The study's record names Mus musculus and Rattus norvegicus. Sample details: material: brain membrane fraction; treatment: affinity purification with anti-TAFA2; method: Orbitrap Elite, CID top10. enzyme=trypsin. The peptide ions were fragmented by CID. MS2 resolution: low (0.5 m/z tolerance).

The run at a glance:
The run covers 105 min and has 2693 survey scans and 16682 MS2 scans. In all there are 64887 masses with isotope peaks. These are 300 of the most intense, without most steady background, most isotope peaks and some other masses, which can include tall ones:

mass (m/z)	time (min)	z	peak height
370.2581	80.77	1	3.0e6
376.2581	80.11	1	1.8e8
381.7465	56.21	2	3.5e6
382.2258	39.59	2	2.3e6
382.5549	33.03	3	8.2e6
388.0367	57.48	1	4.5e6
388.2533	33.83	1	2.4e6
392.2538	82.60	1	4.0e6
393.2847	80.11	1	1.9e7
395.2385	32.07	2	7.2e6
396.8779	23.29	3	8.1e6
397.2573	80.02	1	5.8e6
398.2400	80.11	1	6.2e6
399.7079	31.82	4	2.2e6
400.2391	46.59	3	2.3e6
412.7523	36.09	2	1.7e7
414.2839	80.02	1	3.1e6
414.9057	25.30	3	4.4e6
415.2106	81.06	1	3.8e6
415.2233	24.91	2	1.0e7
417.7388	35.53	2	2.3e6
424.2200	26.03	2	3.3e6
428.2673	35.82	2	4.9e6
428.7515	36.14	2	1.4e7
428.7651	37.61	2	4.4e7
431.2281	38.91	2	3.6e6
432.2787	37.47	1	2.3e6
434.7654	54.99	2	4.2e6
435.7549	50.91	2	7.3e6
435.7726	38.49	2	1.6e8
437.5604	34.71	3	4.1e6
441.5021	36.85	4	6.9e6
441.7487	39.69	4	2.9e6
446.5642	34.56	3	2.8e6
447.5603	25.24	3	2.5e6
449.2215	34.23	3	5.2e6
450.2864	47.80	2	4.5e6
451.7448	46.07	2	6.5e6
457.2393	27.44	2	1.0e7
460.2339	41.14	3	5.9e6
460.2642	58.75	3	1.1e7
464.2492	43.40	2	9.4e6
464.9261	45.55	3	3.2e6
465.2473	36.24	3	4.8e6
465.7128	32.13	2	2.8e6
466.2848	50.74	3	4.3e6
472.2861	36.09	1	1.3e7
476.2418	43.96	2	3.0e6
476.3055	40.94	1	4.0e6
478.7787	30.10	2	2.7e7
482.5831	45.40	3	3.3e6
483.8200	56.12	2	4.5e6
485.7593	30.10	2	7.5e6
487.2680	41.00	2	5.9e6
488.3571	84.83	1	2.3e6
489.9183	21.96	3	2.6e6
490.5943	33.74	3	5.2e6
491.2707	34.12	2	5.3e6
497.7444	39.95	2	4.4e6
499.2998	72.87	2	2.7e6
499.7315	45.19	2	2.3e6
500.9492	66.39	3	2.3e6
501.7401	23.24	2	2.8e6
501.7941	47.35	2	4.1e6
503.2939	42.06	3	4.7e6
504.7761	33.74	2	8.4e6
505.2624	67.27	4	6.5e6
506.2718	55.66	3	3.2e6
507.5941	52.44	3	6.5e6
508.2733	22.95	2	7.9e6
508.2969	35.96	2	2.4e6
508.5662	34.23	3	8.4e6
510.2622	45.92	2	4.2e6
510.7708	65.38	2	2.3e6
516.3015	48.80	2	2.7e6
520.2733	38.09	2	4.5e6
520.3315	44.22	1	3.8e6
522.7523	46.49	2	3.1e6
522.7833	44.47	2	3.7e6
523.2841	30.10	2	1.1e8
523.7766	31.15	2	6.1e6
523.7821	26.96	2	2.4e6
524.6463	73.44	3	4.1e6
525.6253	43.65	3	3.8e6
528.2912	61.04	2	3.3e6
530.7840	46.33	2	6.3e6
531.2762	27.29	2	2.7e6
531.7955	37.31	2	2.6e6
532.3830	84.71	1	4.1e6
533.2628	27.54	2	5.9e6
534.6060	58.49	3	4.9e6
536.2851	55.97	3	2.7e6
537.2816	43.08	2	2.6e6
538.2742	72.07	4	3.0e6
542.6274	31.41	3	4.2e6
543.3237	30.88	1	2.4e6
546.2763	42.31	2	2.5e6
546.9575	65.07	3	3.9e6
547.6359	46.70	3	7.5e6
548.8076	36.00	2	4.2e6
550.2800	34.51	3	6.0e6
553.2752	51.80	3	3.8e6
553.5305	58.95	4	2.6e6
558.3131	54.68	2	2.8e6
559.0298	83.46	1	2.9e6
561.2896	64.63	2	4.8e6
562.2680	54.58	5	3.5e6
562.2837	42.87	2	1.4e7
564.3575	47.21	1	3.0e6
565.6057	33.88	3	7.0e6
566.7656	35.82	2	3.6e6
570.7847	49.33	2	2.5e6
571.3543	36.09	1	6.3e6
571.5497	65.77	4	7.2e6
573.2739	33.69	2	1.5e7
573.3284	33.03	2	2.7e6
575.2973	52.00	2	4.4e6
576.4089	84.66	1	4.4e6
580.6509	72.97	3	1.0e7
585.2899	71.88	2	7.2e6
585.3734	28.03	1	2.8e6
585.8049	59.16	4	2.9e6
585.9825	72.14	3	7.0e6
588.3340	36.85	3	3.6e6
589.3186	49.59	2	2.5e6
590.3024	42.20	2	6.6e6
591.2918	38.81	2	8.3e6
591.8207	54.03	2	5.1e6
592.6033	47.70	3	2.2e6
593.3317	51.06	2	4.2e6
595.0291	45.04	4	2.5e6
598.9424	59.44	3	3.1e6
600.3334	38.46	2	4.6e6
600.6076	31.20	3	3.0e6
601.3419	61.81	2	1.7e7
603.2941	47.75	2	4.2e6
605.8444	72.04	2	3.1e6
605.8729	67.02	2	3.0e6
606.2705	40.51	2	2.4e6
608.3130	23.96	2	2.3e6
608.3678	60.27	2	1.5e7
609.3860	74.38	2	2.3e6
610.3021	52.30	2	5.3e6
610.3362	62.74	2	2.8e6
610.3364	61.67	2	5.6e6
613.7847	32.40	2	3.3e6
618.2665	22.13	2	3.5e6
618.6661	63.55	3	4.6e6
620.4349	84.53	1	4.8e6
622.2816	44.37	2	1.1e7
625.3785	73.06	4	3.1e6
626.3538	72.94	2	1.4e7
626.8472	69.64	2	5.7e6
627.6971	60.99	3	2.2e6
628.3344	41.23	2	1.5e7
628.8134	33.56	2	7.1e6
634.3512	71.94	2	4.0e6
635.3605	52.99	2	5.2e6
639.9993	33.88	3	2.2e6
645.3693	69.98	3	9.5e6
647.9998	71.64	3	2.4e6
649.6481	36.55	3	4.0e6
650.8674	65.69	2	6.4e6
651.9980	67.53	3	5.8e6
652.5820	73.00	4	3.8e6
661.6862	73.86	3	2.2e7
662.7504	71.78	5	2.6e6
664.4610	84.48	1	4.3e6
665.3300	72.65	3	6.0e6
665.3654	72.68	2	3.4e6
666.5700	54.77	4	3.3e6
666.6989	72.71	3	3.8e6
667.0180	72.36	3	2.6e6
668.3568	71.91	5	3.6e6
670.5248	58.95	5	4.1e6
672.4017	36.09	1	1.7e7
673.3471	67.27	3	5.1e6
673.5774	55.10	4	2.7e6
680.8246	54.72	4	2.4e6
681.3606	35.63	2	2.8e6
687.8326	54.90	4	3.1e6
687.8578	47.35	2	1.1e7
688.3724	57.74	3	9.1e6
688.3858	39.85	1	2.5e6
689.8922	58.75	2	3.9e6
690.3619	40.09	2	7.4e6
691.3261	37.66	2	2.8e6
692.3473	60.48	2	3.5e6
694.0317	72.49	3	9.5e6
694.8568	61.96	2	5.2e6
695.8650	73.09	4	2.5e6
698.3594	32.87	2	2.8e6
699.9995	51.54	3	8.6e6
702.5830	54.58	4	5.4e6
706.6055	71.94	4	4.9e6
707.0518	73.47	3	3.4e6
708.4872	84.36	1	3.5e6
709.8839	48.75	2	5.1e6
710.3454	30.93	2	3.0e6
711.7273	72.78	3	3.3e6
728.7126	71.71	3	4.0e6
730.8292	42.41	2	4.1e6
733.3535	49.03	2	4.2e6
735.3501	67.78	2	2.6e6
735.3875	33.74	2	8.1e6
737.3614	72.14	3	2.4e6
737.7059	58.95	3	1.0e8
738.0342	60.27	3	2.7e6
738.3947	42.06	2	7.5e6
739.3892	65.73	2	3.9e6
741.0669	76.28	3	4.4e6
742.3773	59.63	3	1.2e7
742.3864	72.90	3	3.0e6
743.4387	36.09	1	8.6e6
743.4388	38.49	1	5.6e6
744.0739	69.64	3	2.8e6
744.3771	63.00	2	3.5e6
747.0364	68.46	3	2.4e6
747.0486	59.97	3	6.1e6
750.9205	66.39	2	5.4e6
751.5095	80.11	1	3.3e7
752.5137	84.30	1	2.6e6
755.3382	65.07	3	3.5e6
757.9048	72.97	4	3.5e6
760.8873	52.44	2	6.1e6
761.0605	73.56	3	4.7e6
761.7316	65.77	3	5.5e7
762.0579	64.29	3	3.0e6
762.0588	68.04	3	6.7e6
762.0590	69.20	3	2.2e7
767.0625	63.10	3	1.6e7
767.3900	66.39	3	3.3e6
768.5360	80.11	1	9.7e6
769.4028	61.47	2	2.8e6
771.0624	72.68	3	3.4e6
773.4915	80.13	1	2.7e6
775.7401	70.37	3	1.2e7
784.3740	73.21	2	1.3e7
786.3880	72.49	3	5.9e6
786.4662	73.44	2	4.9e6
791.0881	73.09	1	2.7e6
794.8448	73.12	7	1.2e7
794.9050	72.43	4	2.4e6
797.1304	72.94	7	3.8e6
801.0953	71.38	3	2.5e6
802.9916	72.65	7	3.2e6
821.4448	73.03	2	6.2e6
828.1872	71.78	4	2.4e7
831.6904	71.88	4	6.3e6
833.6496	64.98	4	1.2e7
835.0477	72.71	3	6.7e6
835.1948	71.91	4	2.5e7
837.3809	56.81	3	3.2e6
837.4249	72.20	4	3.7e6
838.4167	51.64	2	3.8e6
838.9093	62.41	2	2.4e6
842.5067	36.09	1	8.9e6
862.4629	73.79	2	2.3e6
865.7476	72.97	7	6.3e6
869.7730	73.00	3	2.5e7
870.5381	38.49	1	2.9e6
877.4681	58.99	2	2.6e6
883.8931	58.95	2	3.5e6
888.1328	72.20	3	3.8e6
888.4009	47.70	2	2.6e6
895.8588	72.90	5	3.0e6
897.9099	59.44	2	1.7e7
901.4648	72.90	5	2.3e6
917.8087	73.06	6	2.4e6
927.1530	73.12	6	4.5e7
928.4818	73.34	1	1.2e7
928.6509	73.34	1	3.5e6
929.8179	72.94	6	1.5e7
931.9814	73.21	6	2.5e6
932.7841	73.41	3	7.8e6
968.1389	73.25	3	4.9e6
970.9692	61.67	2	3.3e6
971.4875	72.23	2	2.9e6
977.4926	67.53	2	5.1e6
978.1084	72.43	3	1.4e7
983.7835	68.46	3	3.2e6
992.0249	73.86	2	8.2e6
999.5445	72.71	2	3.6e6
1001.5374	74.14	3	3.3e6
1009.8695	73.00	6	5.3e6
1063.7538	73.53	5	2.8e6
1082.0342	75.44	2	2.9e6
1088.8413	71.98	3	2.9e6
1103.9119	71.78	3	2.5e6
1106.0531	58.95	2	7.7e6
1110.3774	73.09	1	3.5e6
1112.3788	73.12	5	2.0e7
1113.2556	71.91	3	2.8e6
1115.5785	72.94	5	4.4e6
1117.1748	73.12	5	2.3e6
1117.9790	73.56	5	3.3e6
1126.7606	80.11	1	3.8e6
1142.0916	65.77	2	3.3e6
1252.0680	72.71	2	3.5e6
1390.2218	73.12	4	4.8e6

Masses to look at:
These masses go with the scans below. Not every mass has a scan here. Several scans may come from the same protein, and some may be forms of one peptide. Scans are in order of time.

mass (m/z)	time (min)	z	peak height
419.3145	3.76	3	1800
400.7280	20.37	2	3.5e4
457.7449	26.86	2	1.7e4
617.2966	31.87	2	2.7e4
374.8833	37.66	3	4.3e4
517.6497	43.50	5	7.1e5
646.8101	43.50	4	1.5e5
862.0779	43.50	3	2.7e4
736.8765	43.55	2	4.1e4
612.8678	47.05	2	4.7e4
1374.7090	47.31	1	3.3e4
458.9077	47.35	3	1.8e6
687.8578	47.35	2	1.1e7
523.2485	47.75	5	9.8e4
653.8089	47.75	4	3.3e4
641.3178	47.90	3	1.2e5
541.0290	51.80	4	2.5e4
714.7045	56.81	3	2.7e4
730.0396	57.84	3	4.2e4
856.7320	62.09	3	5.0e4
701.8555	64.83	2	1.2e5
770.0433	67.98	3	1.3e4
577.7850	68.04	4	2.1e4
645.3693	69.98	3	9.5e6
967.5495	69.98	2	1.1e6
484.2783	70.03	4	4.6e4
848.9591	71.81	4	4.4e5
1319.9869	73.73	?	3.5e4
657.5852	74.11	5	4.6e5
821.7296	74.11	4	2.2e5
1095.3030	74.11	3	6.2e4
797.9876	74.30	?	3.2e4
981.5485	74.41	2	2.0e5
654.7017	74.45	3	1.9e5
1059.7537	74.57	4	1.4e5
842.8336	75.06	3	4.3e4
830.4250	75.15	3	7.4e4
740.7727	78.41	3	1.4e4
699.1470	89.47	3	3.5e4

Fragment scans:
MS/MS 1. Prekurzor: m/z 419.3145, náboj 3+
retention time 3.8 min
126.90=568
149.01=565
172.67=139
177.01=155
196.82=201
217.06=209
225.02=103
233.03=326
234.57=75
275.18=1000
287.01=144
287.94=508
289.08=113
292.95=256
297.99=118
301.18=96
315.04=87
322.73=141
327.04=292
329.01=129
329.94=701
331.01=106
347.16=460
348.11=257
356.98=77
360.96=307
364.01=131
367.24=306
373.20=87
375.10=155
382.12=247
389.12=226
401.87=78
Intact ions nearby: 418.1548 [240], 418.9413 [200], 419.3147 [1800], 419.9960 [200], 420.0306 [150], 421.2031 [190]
Labelled peaks: none made
Proposed peptide: unidentified

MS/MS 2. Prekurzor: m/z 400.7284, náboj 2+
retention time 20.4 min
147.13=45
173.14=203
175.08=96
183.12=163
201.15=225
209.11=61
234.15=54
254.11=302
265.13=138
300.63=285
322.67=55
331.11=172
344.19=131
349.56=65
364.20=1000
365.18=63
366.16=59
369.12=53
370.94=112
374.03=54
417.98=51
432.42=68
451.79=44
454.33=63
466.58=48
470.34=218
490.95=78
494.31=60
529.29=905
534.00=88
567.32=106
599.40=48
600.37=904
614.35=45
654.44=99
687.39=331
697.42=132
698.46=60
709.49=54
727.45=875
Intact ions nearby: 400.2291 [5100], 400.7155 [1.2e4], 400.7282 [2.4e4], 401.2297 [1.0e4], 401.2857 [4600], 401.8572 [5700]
Labelled peaks: y5 = 529.29, y6 = 600.37, b3-18 = 254.11, y6^2 = 300.63, b2 = 201.15, b5 = 470.34, a2 = 173.14, y3 = 331.11, b2-18 = 183.12, y5^2 = 265.13, b7 = 654.44, y1 = 147.13
Proposed peptide: EAAVVSPK
Conf.: probable

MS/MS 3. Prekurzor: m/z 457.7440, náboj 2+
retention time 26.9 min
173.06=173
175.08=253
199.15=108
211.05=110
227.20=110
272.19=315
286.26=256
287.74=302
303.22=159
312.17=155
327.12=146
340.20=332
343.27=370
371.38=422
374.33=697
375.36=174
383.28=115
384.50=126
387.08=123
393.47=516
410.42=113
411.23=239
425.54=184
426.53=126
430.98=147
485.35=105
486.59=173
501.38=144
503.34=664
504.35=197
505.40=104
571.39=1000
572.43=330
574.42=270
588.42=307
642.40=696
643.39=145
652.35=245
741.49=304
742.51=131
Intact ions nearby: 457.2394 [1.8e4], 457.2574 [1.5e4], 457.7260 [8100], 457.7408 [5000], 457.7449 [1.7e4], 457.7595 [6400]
Labelled peaks: none made
Proposed peptide: none found

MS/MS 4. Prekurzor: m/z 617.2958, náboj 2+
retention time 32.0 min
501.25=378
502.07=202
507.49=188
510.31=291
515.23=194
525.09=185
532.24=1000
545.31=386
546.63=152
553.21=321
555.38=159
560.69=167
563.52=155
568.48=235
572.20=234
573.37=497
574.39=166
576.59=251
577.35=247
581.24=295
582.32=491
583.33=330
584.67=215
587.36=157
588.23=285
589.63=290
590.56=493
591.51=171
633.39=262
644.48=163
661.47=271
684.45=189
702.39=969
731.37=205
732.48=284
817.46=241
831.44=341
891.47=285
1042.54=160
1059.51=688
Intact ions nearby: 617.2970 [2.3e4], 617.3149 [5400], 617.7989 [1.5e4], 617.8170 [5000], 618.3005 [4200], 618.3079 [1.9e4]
Labelled peaks: y4 = 532.24, b6 = 702.39, b9 = 1059.51, b5 = 573.37, b7 = 831.44, y5 = 661.47, y6 = 817.46, b6-18 = 684.45, b5 M+1 = 574.39, b9-17 or y9-18 = 1042.54, b5-18 = 555.38
Proposed peptide: [Acetyl]-MSGVREELDR
Conf.: likely

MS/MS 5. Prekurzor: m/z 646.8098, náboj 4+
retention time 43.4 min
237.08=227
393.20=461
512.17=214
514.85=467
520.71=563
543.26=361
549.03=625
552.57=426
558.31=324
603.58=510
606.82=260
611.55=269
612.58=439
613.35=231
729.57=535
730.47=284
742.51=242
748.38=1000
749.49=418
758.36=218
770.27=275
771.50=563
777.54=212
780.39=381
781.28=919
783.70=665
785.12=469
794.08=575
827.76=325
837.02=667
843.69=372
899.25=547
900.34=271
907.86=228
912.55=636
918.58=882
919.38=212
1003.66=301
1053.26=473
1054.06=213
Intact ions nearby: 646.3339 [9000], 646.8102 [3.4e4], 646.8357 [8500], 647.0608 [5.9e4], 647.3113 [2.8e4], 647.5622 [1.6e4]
Labelled peaks: b19^3 = 748.38, b20^3 = 781.28, b15^2 = 918.58, b14^2 = 837.02, y20^3 = 783.70, y8 = 912.55, y14^2 = 794.08, b13^3 = 520.71, b7 = 899.25, y13^2 = 729.57, b18^2 = 1053.26, b13^2 = 780.39, y15^2 = 843.69, b14^3 = 558.31, b17^2 = 1003.66, b6 = 770.27, b7 M+1 = 900.34, b15-18^3 = 606.82, y16^2 = 907.86, b2 = 237.08, b4 = 512.17, y20-18^3 = 777.54
Proposed peptide: HVC[Carbamidomethyl]DEEEVEGHHTIYIGVHVPK
Conf.: confident

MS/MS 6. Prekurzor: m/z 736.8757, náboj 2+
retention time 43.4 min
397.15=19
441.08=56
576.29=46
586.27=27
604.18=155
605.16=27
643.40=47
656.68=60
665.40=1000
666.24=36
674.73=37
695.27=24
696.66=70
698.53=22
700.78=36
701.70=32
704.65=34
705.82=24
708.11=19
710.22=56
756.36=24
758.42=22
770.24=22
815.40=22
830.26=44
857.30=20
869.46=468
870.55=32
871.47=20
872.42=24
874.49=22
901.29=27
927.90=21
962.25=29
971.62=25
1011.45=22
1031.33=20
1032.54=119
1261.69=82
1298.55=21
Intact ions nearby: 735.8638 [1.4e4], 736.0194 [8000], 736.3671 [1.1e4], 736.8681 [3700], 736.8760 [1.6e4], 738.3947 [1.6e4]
Labelled peaks: y8 = 869.46, b5 = 604.18, y9 = 1032.54, y11 = 1261.69, y6 = 643.40, a5 = 576.29, b7 = 830.26, y8 M+1 = 870.55, b5-18 = 586.27, b8 = 901.29, b5 M+1 = 605.16, b12 = 1298.55
Proposed peptide: QT[Dehydrated]TQYPEANALVR
Conf.: likely
Other contenders: QTT[Dehydrated]QYPEANALVR (unlikely)
The peaks do not settle the modification site.

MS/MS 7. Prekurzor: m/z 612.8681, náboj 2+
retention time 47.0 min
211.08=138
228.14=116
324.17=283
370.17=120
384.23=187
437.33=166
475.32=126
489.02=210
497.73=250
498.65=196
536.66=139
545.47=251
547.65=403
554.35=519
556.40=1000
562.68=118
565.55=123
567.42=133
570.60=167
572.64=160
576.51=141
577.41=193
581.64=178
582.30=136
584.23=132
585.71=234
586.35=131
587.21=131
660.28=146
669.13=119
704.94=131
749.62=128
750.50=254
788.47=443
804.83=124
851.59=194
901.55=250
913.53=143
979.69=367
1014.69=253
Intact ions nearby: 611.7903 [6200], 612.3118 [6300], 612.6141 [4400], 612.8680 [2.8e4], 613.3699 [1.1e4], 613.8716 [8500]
Labelled peaks: y11^2 = 556.40, b11^2 = 554.35, y8 = 788.47, b10 = 979.69, b3 = 324.17, b7 = 750.50, y10 = 1014.69, y9 = 901.55, b8 = 851.59, b4 = 437.33, y7 = 660.28, b2 = 211.08, y5 = 475.32, b5 = 565.55, y2-18 = 228.14
Proposed peptide: IPLIKNATGAQV
Conf.: confident

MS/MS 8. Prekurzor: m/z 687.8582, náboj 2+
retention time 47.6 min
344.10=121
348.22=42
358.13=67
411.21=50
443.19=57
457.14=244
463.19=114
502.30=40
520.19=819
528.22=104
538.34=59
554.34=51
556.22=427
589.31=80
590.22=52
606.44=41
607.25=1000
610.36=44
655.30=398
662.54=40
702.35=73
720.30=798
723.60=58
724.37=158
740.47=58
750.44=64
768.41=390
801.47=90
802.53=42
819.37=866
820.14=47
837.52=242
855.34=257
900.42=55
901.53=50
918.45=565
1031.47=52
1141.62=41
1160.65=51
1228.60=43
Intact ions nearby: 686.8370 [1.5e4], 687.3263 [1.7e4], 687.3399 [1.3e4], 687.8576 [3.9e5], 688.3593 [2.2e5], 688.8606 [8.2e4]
Labelled peaks: y6 = 607.25, y8 = 819.37, y5 = 520.19, y7 = 720.30, y9 = 918.45, b5 = 556.22, b6 = 655.30, b7 = 768.41, b8 = 855.34, b4 = 457.14, b8-18 = 837.52, b3 = 344.10, y4 = 463.19, a5 = 528.22, y8-18 = 801.47, y6-18 = 589.31, y7-18 = 702.35, b7-18 = 750.44, b5-18 = 538.34, a7 = 740.47, y9-18 = 900.42, y10 = 1031.47, y11 = 1160.65, b12 = 1228.60, y3 = 348.22, y8-18 M+1 = 802.53, b11 = 1141.62, y5-18 = 502.30
Proposed peptide: VDEIVVLSGDNSK
Conf.: confident

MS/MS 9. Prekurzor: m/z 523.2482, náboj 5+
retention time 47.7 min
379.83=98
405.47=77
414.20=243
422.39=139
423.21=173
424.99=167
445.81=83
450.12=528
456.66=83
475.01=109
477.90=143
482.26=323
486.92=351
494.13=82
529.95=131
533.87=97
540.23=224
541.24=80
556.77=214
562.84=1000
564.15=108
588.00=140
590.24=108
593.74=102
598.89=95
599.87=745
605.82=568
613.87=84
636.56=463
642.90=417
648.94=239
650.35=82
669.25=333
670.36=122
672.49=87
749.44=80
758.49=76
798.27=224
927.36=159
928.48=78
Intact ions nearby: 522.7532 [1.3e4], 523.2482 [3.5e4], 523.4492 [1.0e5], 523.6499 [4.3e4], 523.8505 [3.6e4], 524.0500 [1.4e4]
Against scan 5, this peptide measures about 27.99 Da heavier. Shifted by that mass: scan 5's b4 to 540.23, b6 to 798.27, b7 to 927.36.
Labelled peaks: y15^3 = 562.84, y16^3 = 605.82, y6 = 636.56, y13^3 = 486.92, b5 = 669.25, b4 = 540.23, b6 = 798.27, b7 = 927.36, y14^3 or b13^3 = 529.95, b5 M+1 = 670.36, y7 = 749.44, b4 M+1 = 541.24, b7 M+1 = 928.48
Proposed peptide: [Formyl]-HVC[Carbamidomethyl]DEEEVEGHHTIYIGVHVPK
Conf.: probable

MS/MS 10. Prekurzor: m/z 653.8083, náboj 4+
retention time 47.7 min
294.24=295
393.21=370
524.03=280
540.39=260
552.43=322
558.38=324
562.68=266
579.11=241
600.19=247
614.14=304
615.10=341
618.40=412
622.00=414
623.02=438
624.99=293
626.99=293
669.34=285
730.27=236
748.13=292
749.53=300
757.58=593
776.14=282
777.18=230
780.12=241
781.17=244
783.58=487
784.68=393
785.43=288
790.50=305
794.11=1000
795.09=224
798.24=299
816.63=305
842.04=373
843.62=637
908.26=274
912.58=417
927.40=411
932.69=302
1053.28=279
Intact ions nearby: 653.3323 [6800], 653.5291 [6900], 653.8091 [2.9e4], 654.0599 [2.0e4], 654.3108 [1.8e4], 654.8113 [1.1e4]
The same neutral mass as scan 9, in a different charge state and at about the same time. The peaks in common include that scan's b4, b5, b6, b7 and y7.
Labelled peaks: y14^2 = 794.11, y15^2 = 843.62, b19^3 = 757.58, y20^3 = 783.58, y8 = 912.58, b15^3 = 622.00, y6-18 = 618.40, b7 = 927.40, b20^3 = 790.50, y21^3 = 816.63, b15^2 = 932.69, y7 = 749.53, b6 = 798.24, b5 = 669.34, y16^2 = 908.26, b4 = 540.39, y19^3 = 730.27
Proposed peptide: [Formyl]-HVC[Carbamidomethyl]DEEEVEGHHTIYIGVHVPK
Conf.: likely

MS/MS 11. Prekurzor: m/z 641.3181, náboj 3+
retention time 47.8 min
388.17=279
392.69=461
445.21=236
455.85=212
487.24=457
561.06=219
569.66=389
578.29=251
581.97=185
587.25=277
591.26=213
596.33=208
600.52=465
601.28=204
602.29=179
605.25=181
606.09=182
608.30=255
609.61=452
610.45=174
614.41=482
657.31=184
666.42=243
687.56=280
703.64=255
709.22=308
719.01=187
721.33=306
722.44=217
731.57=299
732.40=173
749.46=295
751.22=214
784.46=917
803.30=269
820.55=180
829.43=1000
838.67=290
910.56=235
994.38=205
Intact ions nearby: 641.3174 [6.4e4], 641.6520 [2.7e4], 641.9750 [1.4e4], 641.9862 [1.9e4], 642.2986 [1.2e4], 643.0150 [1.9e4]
Labelled peaks: y8 = 784.46, y6 = 600.52, y8^2 = 392.69, y5 = 487.24, b12-18^2 = 609.61, b11^2 = 569.66, b7 = 749.46, y17^2 = 838.67, y7 = 687.56, y4 = 388.17, y12^2 = 587.25, b16^2 = 803.30, y14^2 = 666.42, b4-18 = 445.21, b5 = 591.26, b9 = 994.38
Proposed peptide: FVTDQSAC[Propionamide]AGSPSLVAAAR
Conf.: likely

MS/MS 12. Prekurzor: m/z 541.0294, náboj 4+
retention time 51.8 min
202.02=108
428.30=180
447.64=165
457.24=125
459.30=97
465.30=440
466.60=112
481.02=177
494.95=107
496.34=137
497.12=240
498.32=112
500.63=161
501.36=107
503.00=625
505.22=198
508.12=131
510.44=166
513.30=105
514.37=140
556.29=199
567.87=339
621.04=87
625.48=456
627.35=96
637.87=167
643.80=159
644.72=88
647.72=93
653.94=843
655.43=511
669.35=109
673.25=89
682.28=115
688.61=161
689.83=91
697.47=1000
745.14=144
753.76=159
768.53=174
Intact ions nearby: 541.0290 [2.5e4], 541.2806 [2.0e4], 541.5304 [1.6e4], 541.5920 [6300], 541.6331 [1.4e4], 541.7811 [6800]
Against scan 8, the neutral mass is about 786.39 Da heavier. Recurring here: that scan's b4, b5, b6 and b7.
Labelled peaks: y13^2 = 697.47, y12^2 = 653.94, y14^3 = 503.00, b6 = 655.43, y11^2 = 625.48, y13^3 = 465.30, y10^2 = 567.87, b5 = 556.29, b7 = 768.53, y9^2 = 510.44, y14^2 = 753.76, b10^2 = 514.37, b4 = 457.24
Proposed peptide: VDEIVVLSGDN[Deamidated]SKVTSEVNR
Conf.: possible
Other contenders: VDEIVVLSGDNSKVTSEVN[Deamidated]R (unlikely)
The peaks do not settle the modification site.

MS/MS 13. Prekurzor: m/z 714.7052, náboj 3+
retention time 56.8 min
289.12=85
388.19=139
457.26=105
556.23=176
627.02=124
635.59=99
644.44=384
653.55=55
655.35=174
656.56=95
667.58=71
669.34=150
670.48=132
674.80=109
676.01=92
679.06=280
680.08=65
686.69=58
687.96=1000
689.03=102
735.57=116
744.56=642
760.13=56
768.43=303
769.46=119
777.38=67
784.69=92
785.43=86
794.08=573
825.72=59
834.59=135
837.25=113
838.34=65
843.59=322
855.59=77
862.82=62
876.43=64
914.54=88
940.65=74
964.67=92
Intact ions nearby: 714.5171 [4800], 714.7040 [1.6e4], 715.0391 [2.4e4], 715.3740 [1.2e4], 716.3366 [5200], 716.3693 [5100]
Labelled peaks: y13^2 = 687.96, y14^2 = 744.56, y15^2 = 794.08, y12^2 = 644.44, y16^2 = 843.59, b7 = 768.43, b13^2 or y13-18^2 = 679.06, b5 = 556.23, b6 = 655.35, y6-18 = 669.34, y3 = 388.19, y16-18^2 = 834.59, b7 M+1 = 769.46, y14-18^2 = 735.57, b4 = 457.26, y18^2 = 964.67, y8 = 914.54, y2 = 289.12, b8 = 855.59
Proposed peptide: VDEIVVLSGDNSKVTSE[Dehydrated]VNR
Conf.: unlikely
Other contenders: VDEIVVLSGDNSKVT[Dehydrated]SEVNR (unlikely); VDEIVVLSGDNSKVTS[Dehydrated]EVNR (unlikely)
The peaks do not settle the modification site.

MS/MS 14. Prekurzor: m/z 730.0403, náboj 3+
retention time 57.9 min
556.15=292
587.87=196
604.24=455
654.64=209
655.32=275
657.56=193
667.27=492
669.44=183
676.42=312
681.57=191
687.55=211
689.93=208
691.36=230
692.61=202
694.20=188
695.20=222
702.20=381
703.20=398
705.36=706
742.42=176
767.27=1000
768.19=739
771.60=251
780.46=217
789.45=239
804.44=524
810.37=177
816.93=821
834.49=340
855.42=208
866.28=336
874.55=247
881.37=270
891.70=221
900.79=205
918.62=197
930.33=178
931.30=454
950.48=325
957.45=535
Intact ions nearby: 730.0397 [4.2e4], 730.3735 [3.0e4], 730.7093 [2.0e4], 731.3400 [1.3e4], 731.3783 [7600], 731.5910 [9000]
Against scan 8, this peptide measures about 813.40 Da heavier. The peaks in common include that scan's b5, b6 and b8.
Labelled peaks: y14^2 = 767.27, y15^2 = 816.93, y6 = 705.36, y7 = 804.44, y12^2 = 667.27, y5 = 604.24, y16^2 = 866.28, b18^2 = 950.48, b5 = 556.15, b6 = 655.32, b8 = 855.42, b14^2 = 742.42
Proposed peptide: VDEIVVLSGDNSK[Formyl]VTSEVNR
Conf.: likely
Other contenders: VDEIVVLSGDNS[Formyl]KVTSEVNR (unlikely)
The peaks do not settle the modification site.

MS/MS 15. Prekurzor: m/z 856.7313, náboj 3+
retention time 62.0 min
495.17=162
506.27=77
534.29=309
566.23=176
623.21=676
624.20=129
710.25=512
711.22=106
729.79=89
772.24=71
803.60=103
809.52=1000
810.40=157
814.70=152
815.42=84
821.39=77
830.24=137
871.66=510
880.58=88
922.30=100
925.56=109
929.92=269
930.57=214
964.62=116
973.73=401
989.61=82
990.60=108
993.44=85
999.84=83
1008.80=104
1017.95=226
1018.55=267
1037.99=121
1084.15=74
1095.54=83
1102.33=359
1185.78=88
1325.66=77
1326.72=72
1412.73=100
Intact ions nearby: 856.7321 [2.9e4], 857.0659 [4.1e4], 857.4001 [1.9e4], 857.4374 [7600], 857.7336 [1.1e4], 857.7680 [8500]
Labelled peaks: y7 = 809.52, y5 = 623.21, y6 = 710.25, b18-18^2 = 871.66, b20^2 = 973.73, y22^2 = 1102.33, b5 = 534.29, b19^2 = 929.92, y20^2 = 1017.95, y4 = 566.23, y3 = 495.17, y7 M+1 = 810.40, y5 M+1 = 624.20, b22^2 = 1037.99, b20-18^2 = 964.62, y6 M+1 = 711.22, y8 = 922.30, b15^2 = 729.79, b18^2 = 880.58, b8 = 815.42, b10 = 989.61, a5 = 506.27
Proposed peptide: AFFPAPPSSSPVSGESTIVSGAC[Carbamidomethyl]C[Carbamidomethyl]R
Conf.: probable

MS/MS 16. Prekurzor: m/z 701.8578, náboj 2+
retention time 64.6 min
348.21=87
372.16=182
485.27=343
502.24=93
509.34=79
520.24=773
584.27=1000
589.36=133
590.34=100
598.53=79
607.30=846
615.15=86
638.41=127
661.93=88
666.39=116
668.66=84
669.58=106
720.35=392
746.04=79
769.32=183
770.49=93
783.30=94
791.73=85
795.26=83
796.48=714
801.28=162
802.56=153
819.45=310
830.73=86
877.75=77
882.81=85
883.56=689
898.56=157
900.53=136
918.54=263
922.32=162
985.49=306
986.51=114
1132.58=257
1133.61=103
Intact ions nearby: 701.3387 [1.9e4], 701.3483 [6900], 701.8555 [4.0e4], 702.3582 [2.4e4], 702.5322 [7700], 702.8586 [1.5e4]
Compared with scan 8, this peptide measures about 28.00 Da heavier. Recurring here: that scan's y3, y5, y6, y7, y8 and y9. Shifted by that mass: scan 8's b3 to 372.16, b4 to 485.27, b5 to 584.27, b7 to 796.48, b8 to 883.56.
Labelled peaks: b5 = 584.27, y6 = 607.30, y5 = 520.24, b7 = 796.48, b8 = 883.56, y7 = 720.35, b4 = 485.27, y8 = 819.45, y9 = 918.54, b3 = 372.16, y9-18 = 900.53, y6-18 = 589.36, y12^2 = 638.41, y5-18 = 502.24, y3 = 348.21
Proposed peptide: [Formyl]-VDEIVVLSGDNSK
Conf.: probable

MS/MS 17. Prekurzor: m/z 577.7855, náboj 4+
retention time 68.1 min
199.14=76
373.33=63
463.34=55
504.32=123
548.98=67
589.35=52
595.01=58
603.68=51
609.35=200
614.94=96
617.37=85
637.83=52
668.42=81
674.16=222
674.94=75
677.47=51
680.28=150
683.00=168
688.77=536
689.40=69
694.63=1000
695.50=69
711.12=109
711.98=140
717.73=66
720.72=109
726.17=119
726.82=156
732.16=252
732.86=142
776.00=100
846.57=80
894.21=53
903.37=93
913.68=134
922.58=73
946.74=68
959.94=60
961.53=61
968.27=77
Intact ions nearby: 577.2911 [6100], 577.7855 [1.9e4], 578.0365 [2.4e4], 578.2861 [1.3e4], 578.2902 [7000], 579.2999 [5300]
Labelled peaks: y13^2 = 732.16, y12^2 = 674.16, b5 = 617.37, b8 = 961.53
Proposed peptide: IYLRAKTDC[Carbamidomethyl]PADLANDTENK
Conf.: probable

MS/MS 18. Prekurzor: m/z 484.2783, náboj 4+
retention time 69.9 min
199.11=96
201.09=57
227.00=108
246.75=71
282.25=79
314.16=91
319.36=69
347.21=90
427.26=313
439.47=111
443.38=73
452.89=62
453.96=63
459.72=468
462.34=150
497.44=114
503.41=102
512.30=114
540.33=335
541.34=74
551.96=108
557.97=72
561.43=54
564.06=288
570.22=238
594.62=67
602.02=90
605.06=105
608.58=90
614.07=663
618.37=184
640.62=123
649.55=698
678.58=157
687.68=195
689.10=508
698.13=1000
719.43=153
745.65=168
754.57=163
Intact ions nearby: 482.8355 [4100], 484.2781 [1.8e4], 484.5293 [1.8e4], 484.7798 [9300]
Labelled peaks: y14^2 = 698.13, y13^2 = 649.55, y12^2 = 614.07, b5 = 540.33, b4 = 427.26, y11^2 or y17^3 = 570.22, b14^2 = 687.68, y6 = 618.37, y15^2 = 754.57, b14-18^2 = 678.58, y7 = 719.43, y4 = 462.34, b11^2 = 551.96, y15^3 = 503.41, a2 = 199.11, y3 = 347.21, b12^2 = 608.58, b5 M+1 = 541.34, y9-18^2 = 443.38, b6^2 = 319.36
Proposed peptide: LLAELPASVHALTGVDLSK
Conf.: confident

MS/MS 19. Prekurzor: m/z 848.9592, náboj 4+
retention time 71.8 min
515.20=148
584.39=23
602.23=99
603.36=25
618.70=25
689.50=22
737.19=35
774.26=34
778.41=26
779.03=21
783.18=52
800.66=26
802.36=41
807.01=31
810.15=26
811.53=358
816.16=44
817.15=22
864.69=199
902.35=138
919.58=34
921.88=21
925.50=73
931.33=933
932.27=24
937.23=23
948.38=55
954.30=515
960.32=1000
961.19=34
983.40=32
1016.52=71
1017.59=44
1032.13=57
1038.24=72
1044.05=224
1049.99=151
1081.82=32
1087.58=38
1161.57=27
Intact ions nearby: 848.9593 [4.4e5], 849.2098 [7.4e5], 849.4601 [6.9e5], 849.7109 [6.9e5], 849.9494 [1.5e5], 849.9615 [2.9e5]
Labelled peaks: b18-18^2 = 1044.05, y28-18^3 or y28-17^3 = 1049.99, y15^2 = 800.66
Proposed peptide: ILQQIPDHPKHFTVHPDTGVITTTTPLLDR with an M+2 precursor
Conf.: unlikely

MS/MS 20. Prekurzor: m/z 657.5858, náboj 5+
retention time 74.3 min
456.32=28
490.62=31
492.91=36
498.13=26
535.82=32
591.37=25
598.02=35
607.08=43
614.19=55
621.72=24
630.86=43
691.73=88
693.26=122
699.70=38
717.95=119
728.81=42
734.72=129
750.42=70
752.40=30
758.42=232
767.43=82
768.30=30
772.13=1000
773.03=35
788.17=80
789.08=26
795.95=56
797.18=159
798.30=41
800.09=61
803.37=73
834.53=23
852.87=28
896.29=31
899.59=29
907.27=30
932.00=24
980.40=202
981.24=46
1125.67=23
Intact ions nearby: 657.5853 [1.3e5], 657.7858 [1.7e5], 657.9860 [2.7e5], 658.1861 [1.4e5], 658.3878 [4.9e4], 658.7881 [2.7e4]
Labelled peaks: y22^3 or a7 = 758.42, y19^2 = 980.40, y21^3 or y14^2 = 734.72, y20^3 = 691.73, y17^2 = 896.29, b8 = 899.59, y10 = 1125.67
Proposed peptide: VTSEVNRLLAELPASVHALTGVDLSKIPLIK
Conf.: probable

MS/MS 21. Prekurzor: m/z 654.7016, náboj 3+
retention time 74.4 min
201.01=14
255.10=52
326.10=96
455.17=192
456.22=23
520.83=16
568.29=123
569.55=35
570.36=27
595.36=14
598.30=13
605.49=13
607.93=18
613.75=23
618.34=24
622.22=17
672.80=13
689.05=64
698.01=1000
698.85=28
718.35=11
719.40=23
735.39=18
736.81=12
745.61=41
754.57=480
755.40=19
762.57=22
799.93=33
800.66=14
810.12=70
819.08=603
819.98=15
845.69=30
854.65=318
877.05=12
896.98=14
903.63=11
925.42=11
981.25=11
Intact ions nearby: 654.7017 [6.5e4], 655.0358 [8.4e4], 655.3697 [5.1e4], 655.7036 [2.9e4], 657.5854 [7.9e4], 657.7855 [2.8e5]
Relative to scan 18, this peptide measures about 28.00 Da heavier. Recurring here: scan 18's y6, y7, y14^2 and y15^2. Shifted by that mass: scan 18's b4 to 455.17, b5 to 568.29.
Labelled peaks: y14^2 = 698.01, y16^2 = 819.08, y15^2 = 754.57, y17^2 = 854.65, b4 = 455.17, b5 = 568.29, b3 = 326.10, y16-18^2 = 810.12, y14-18^2 = 689.05, b2 = 255.10, y15-18^2 = 745.61, y6 = 618.34, y7 = 719.40, b4 M+1 = 456.22
Proposed peptide: [Formyl]-LLAELPASVHALTGVDLSK
Conf.: probable

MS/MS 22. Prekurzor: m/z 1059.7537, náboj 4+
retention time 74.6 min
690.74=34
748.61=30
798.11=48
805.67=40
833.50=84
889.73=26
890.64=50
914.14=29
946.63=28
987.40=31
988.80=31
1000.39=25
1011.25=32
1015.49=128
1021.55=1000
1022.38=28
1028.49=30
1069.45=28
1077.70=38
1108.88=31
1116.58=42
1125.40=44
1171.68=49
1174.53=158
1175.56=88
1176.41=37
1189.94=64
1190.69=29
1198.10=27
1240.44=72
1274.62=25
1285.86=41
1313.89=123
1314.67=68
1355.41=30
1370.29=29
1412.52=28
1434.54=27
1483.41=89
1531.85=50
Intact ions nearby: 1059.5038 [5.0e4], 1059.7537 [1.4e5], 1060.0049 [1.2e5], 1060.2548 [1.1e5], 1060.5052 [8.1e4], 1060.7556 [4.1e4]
Labelled peaks: y26^3 = 1021.55, b11 = 1174.53, y26-18^3 or y26-17^3 = 1015.49, y22^2 = 1313.89, b11 M+1 = 1175.56, y14^2 = 833.50, b23^2 = 1285.86, y23^2 = 1370.29, y16^2 = 946.63
Proposed peptide: FILGEEDDSPAPPQLFTELDELLAVDGQEM[Oxidation]EWKETAR with an M+1 precursor
Conf.: likely
Other contenders: FILGEEDDSPAPPQ[Deamidated]LFTELDELLAVDGQEM[Oxidation]EWKETAR (unlikely)
A deamidated peptide is hard to tell from a heavier isotope of the unmodified one.

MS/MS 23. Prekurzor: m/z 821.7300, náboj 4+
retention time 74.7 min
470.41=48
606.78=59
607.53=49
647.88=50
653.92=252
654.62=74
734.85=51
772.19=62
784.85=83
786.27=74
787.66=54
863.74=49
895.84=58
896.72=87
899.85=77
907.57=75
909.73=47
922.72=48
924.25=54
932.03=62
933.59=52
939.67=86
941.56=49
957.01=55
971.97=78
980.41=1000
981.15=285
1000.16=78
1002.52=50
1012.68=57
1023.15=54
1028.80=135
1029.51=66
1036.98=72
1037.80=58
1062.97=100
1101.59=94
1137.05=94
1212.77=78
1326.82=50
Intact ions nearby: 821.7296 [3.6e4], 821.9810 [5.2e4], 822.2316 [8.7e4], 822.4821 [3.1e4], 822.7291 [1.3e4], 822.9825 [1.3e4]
Labelled peaks: y19^2 = 980.41, y19^3 = 653.92, y29^3 = 1028.80, y21^2 = 1101.59, y22^2 = 1137.05, b11 = 1212.77, y20^2 = 1036.98, b9 = 1012.68, y4 = 470.41
Proposed peptide: VTSEVNRLLAELPASVHALTGVDLSKIPLIK
Conf.: probable

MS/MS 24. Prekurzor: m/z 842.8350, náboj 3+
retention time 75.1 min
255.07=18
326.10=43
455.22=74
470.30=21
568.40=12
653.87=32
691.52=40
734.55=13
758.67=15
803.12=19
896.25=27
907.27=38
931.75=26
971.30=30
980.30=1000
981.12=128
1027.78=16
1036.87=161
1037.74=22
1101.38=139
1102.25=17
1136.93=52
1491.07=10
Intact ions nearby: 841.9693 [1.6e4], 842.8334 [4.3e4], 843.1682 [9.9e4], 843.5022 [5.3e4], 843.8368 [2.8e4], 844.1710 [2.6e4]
Labelled peaks: y19^2 = 980.30, y20^2 = 1036.87, y21^2 = 1101.38, b4 = 455.22, y22^2 = 1136.93, b3 = 326.10, y20^3 = 691.52, y19^3 = 653.87, y19-18^2 = 971.30, y17^2 = 896.25, y18^2 = 931.75, y4 = 470.30, b2 = 255.07, b5 = 568.40
Proposed peptide: [Formyl]-LLAELPASVHALTGVDLSKIPLIK
Conf.: possible

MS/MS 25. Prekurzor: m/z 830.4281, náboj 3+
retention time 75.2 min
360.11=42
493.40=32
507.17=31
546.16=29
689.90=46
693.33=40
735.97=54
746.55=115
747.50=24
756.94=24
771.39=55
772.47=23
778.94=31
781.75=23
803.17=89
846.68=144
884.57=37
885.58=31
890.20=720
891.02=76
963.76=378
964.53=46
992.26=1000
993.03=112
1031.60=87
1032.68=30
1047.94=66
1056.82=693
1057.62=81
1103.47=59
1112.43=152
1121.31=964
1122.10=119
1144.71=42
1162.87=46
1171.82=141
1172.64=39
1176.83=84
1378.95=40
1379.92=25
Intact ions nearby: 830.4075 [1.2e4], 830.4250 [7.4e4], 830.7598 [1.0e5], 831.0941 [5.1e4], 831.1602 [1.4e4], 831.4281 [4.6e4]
Labelled peaks: y17^2 = 992.26, y19^2 = 1121.31, y15^2 = 890.20, y18^2 = 1056.82, y16^2 = 963.76, y19-18^2 or y19-17^2 = 1112.43, y14^2 = 846.68, y20^2 = 1171.82, y12^2 = 746.55, y13^2 = 803.17, y8 = 1031.60, y6 = 771.39, y11^2 = 689.90, y9 = 1144.71, b3-18 = 360.11, b6-18 = 693.33, y11 = 1378.95, y7 = 884.57, y4 = 493.40, b4 = 507.17, y8 M+1 = 1032.68, b5-18 = 546.16, y11 M+1 = 1379.92, y6 M+1 = 772.47
Proposed peptide: FTEEGFSSLISFIFIYDAFKK
Conf.: confident

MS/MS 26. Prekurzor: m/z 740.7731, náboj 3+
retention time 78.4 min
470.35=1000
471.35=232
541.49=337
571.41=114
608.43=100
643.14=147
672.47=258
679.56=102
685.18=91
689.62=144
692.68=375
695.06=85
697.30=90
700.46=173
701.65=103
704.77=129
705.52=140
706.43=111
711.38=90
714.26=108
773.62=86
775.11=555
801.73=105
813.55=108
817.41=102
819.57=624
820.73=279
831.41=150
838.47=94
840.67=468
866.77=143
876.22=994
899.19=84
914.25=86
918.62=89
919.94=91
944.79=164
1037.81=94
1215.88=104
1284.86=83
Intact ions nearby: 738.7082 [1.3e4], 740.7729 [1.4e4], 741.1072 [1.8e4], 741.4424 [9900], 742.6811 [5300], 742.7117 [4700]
Labelled peaks: y4 = 470.35, b17^2 = 876.22, y7 = 819.57, b15^2 = 775.11, b16^2 = 840.67, b14-18^2 = 692.68, y5 = 541.49, y7 M+1 = 820.73, y6 = 672.47, y4 M+1 = 471.35, b7-18 = 700.46, b9 = 944.79, b8 or b16-18^2 = 831.41, b13-18^2 = 643.14, b6 = 571.41, b8-18 = 813.55, b12 = 1215.88, b12^2 = 608.43, b20^2 = 1037.81, y8 = 918.62, b13-18 = 1284.86
Proposed peptide: VTGTLVFILTGLSVFMAPILK
Conf.: probable

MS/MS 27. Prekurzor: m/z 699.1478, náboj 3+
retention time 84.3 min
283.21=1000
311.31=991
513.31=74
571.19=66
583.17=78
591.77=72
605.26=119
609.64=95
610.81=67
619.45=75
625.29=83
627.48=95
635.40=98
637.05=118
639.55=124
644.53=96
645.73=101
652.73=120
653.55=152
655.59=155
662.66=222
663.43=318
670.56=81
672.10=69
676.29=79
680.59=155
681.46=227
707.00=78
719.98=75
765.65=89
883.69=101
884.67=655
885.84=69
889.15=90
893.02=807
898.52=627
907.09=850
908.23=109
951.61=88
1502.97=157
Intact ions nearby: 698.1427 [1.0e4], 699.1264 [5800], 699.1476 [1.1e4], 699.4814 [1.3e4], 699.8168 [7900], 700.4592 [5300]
Labelled peaks: none made
Proposed peptide: unidentified

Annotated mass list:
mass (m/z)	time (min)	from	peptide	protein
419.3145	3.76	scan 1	unlabelled	-
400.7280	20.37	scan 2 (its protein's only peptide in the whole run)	EAAVVSPK	Prr11 (rests on one peptide)
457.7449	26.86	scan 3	unlabelled	-
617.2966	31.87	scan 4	[Acetyl]-MSGVREELDR (uncertain)	Amotl2, if the peptide is right
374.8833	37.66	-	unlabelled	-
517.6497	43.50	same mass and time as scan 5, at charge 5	HVC[Carbamidomethyl]DEEEVEGHHTIYIGVHVPK	Slc4a4
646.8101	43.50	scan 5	HVC[Carbamidomethyl]DEEEVEGHHTIYIGVHVPK	Slc4a4
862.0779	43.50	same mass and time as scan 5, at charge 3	HVC[Carbamidomethyl]DEEEVEGHHTIYIGVHVPK	Slc4a4
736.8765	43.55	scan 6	QT[Dehydrated]TQYPEANALVR (site uncertain)	C1qc
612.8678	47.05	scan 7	IPLIKNATGAQV	Flot2
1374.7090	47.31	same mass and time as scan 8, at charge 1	VDEIVVLSGDNSK	Flot2
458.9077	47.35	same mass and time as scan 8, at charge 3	VDEIVVLSGDNSK	Flot2
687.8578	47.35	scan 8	VDEIVVLSGDNSK	Flot2
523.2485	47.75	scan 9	[Formyl]-HVC[Carbamidomethyl]DEEEVEGHHTIYIGVHVPK	Slc4a4
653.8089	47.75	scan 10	[Formyl]-HVC[Carbamidomethyl]DEEEVEGHHTIYIGVHVPK (uncertain)	Slc4a4, if the peptide is right
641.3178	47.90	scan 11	FVTDQSAC[Propionamide]AGSPSLVAAAR (uncertain)	Plppr2 (or a close relative), if the peptide is right
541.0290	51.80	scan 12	VDEIVVLSGDN[Deamidated]SKVTSEVNR (site uncertain)	Flot2
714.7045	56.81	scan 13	VDEIVVLSGDNSKVTSE[Dehydrated]VNR (site uncertain)	Flot2
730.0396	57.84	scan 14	VDEIVVLSGDNSK[Formyl]VTSEVNR (site uncertain)	Flot2
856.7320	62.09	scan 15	AFFPAPPSSSPVSGESTIVSGAC[Carbamidomethyl]C[Carbamidomethyl]R	Plppr2 (or a close relative)
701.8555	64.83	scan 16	[Formyl]-VDEIVVLSGDNSK	Flot2
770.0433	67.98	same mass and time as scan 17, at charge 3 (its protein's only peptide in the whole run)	IYLRAKTDC[Carbamidomethyl]PADLANDTENK	Dnmbp (rests on one peptide)
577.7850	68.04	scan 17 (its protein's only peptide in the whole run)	IYLRAKTDC[Carbamidomethyl]PADLANDTENK	Dnmbp (rests on one peptide)
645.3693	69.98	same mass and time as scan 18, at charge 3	LLAELPASVHALTGVDLSK	Flot2
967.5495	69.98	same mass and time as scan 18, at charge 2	LLAELPASVHALTGVDLSK	Flot2
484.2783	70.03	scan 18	LLAELPASVHALTGVDLSK	Flot2
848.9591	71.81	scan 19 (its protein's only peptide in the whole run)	ILQQIPDHPKHFTVHPDTGVITTTTPLLDR with an M+2 precursor (only a guess)	Dsc1 of Rattus norvegicus, a contaminant, if the peptide is right (rests on one peptide)
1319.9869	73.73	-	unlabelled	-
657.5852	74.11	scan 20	VTSEVNRLLAELPASVHALTGVDLSKIPLIK	Flot2
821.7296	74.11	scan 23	VTSEVNRLLAELPASVHALTGVDLSKIPLIK	Flot2
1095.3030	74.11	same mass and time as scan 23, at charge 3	VTSEVNRLLAELPASVHALTGVDLSKIPLIK	Flot2
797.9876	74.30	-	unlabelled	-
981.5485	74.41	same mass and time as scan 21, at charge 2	[Formyl]-LLAELPASVHALTGVDLSK	Flot2
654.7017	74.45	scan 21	[Formyl]-LLAELPASVHALTGVDLSK	Flot2
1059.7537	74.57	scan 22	FILGEEDDSPAPPQLFTELDELLAVDGQEM[Oxidation]EWKETAR with an M+1 precursor (uncertain)	Slc4a4, if the peptide is right
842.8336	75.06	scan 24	[Formyl]-LLAELPASVHALTGVDLSKIPLIK (only a guess)	Flot2, if the peptide is right
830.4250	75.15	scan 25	FTEEGFSSLISFIFIYDAFKK	Slc4a4
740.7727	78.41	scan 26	VTGTLVFILTGLSVFMAPILK	Slc4a4
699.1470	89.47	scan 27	unlabelled	-

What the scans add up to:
- Scans 5, 9, 25 and 26: 3 peptides of Electrogenic sodium bicarbonate cotransporter 1 (Slc4a4, O88343). These scans cover residues 16-37, 583-603 and 878-898 of its 1079 residues. Scans 10 and 22 may belong here too.
- Scans 7, 8, 12, 13, 14, 16, 18, 20, 21 and 23: 5 peptides of Flotillin-2 (Flot2, Q60634). These scans cover residues 378-428 of its 428 residues. Scan 24 may belong here too.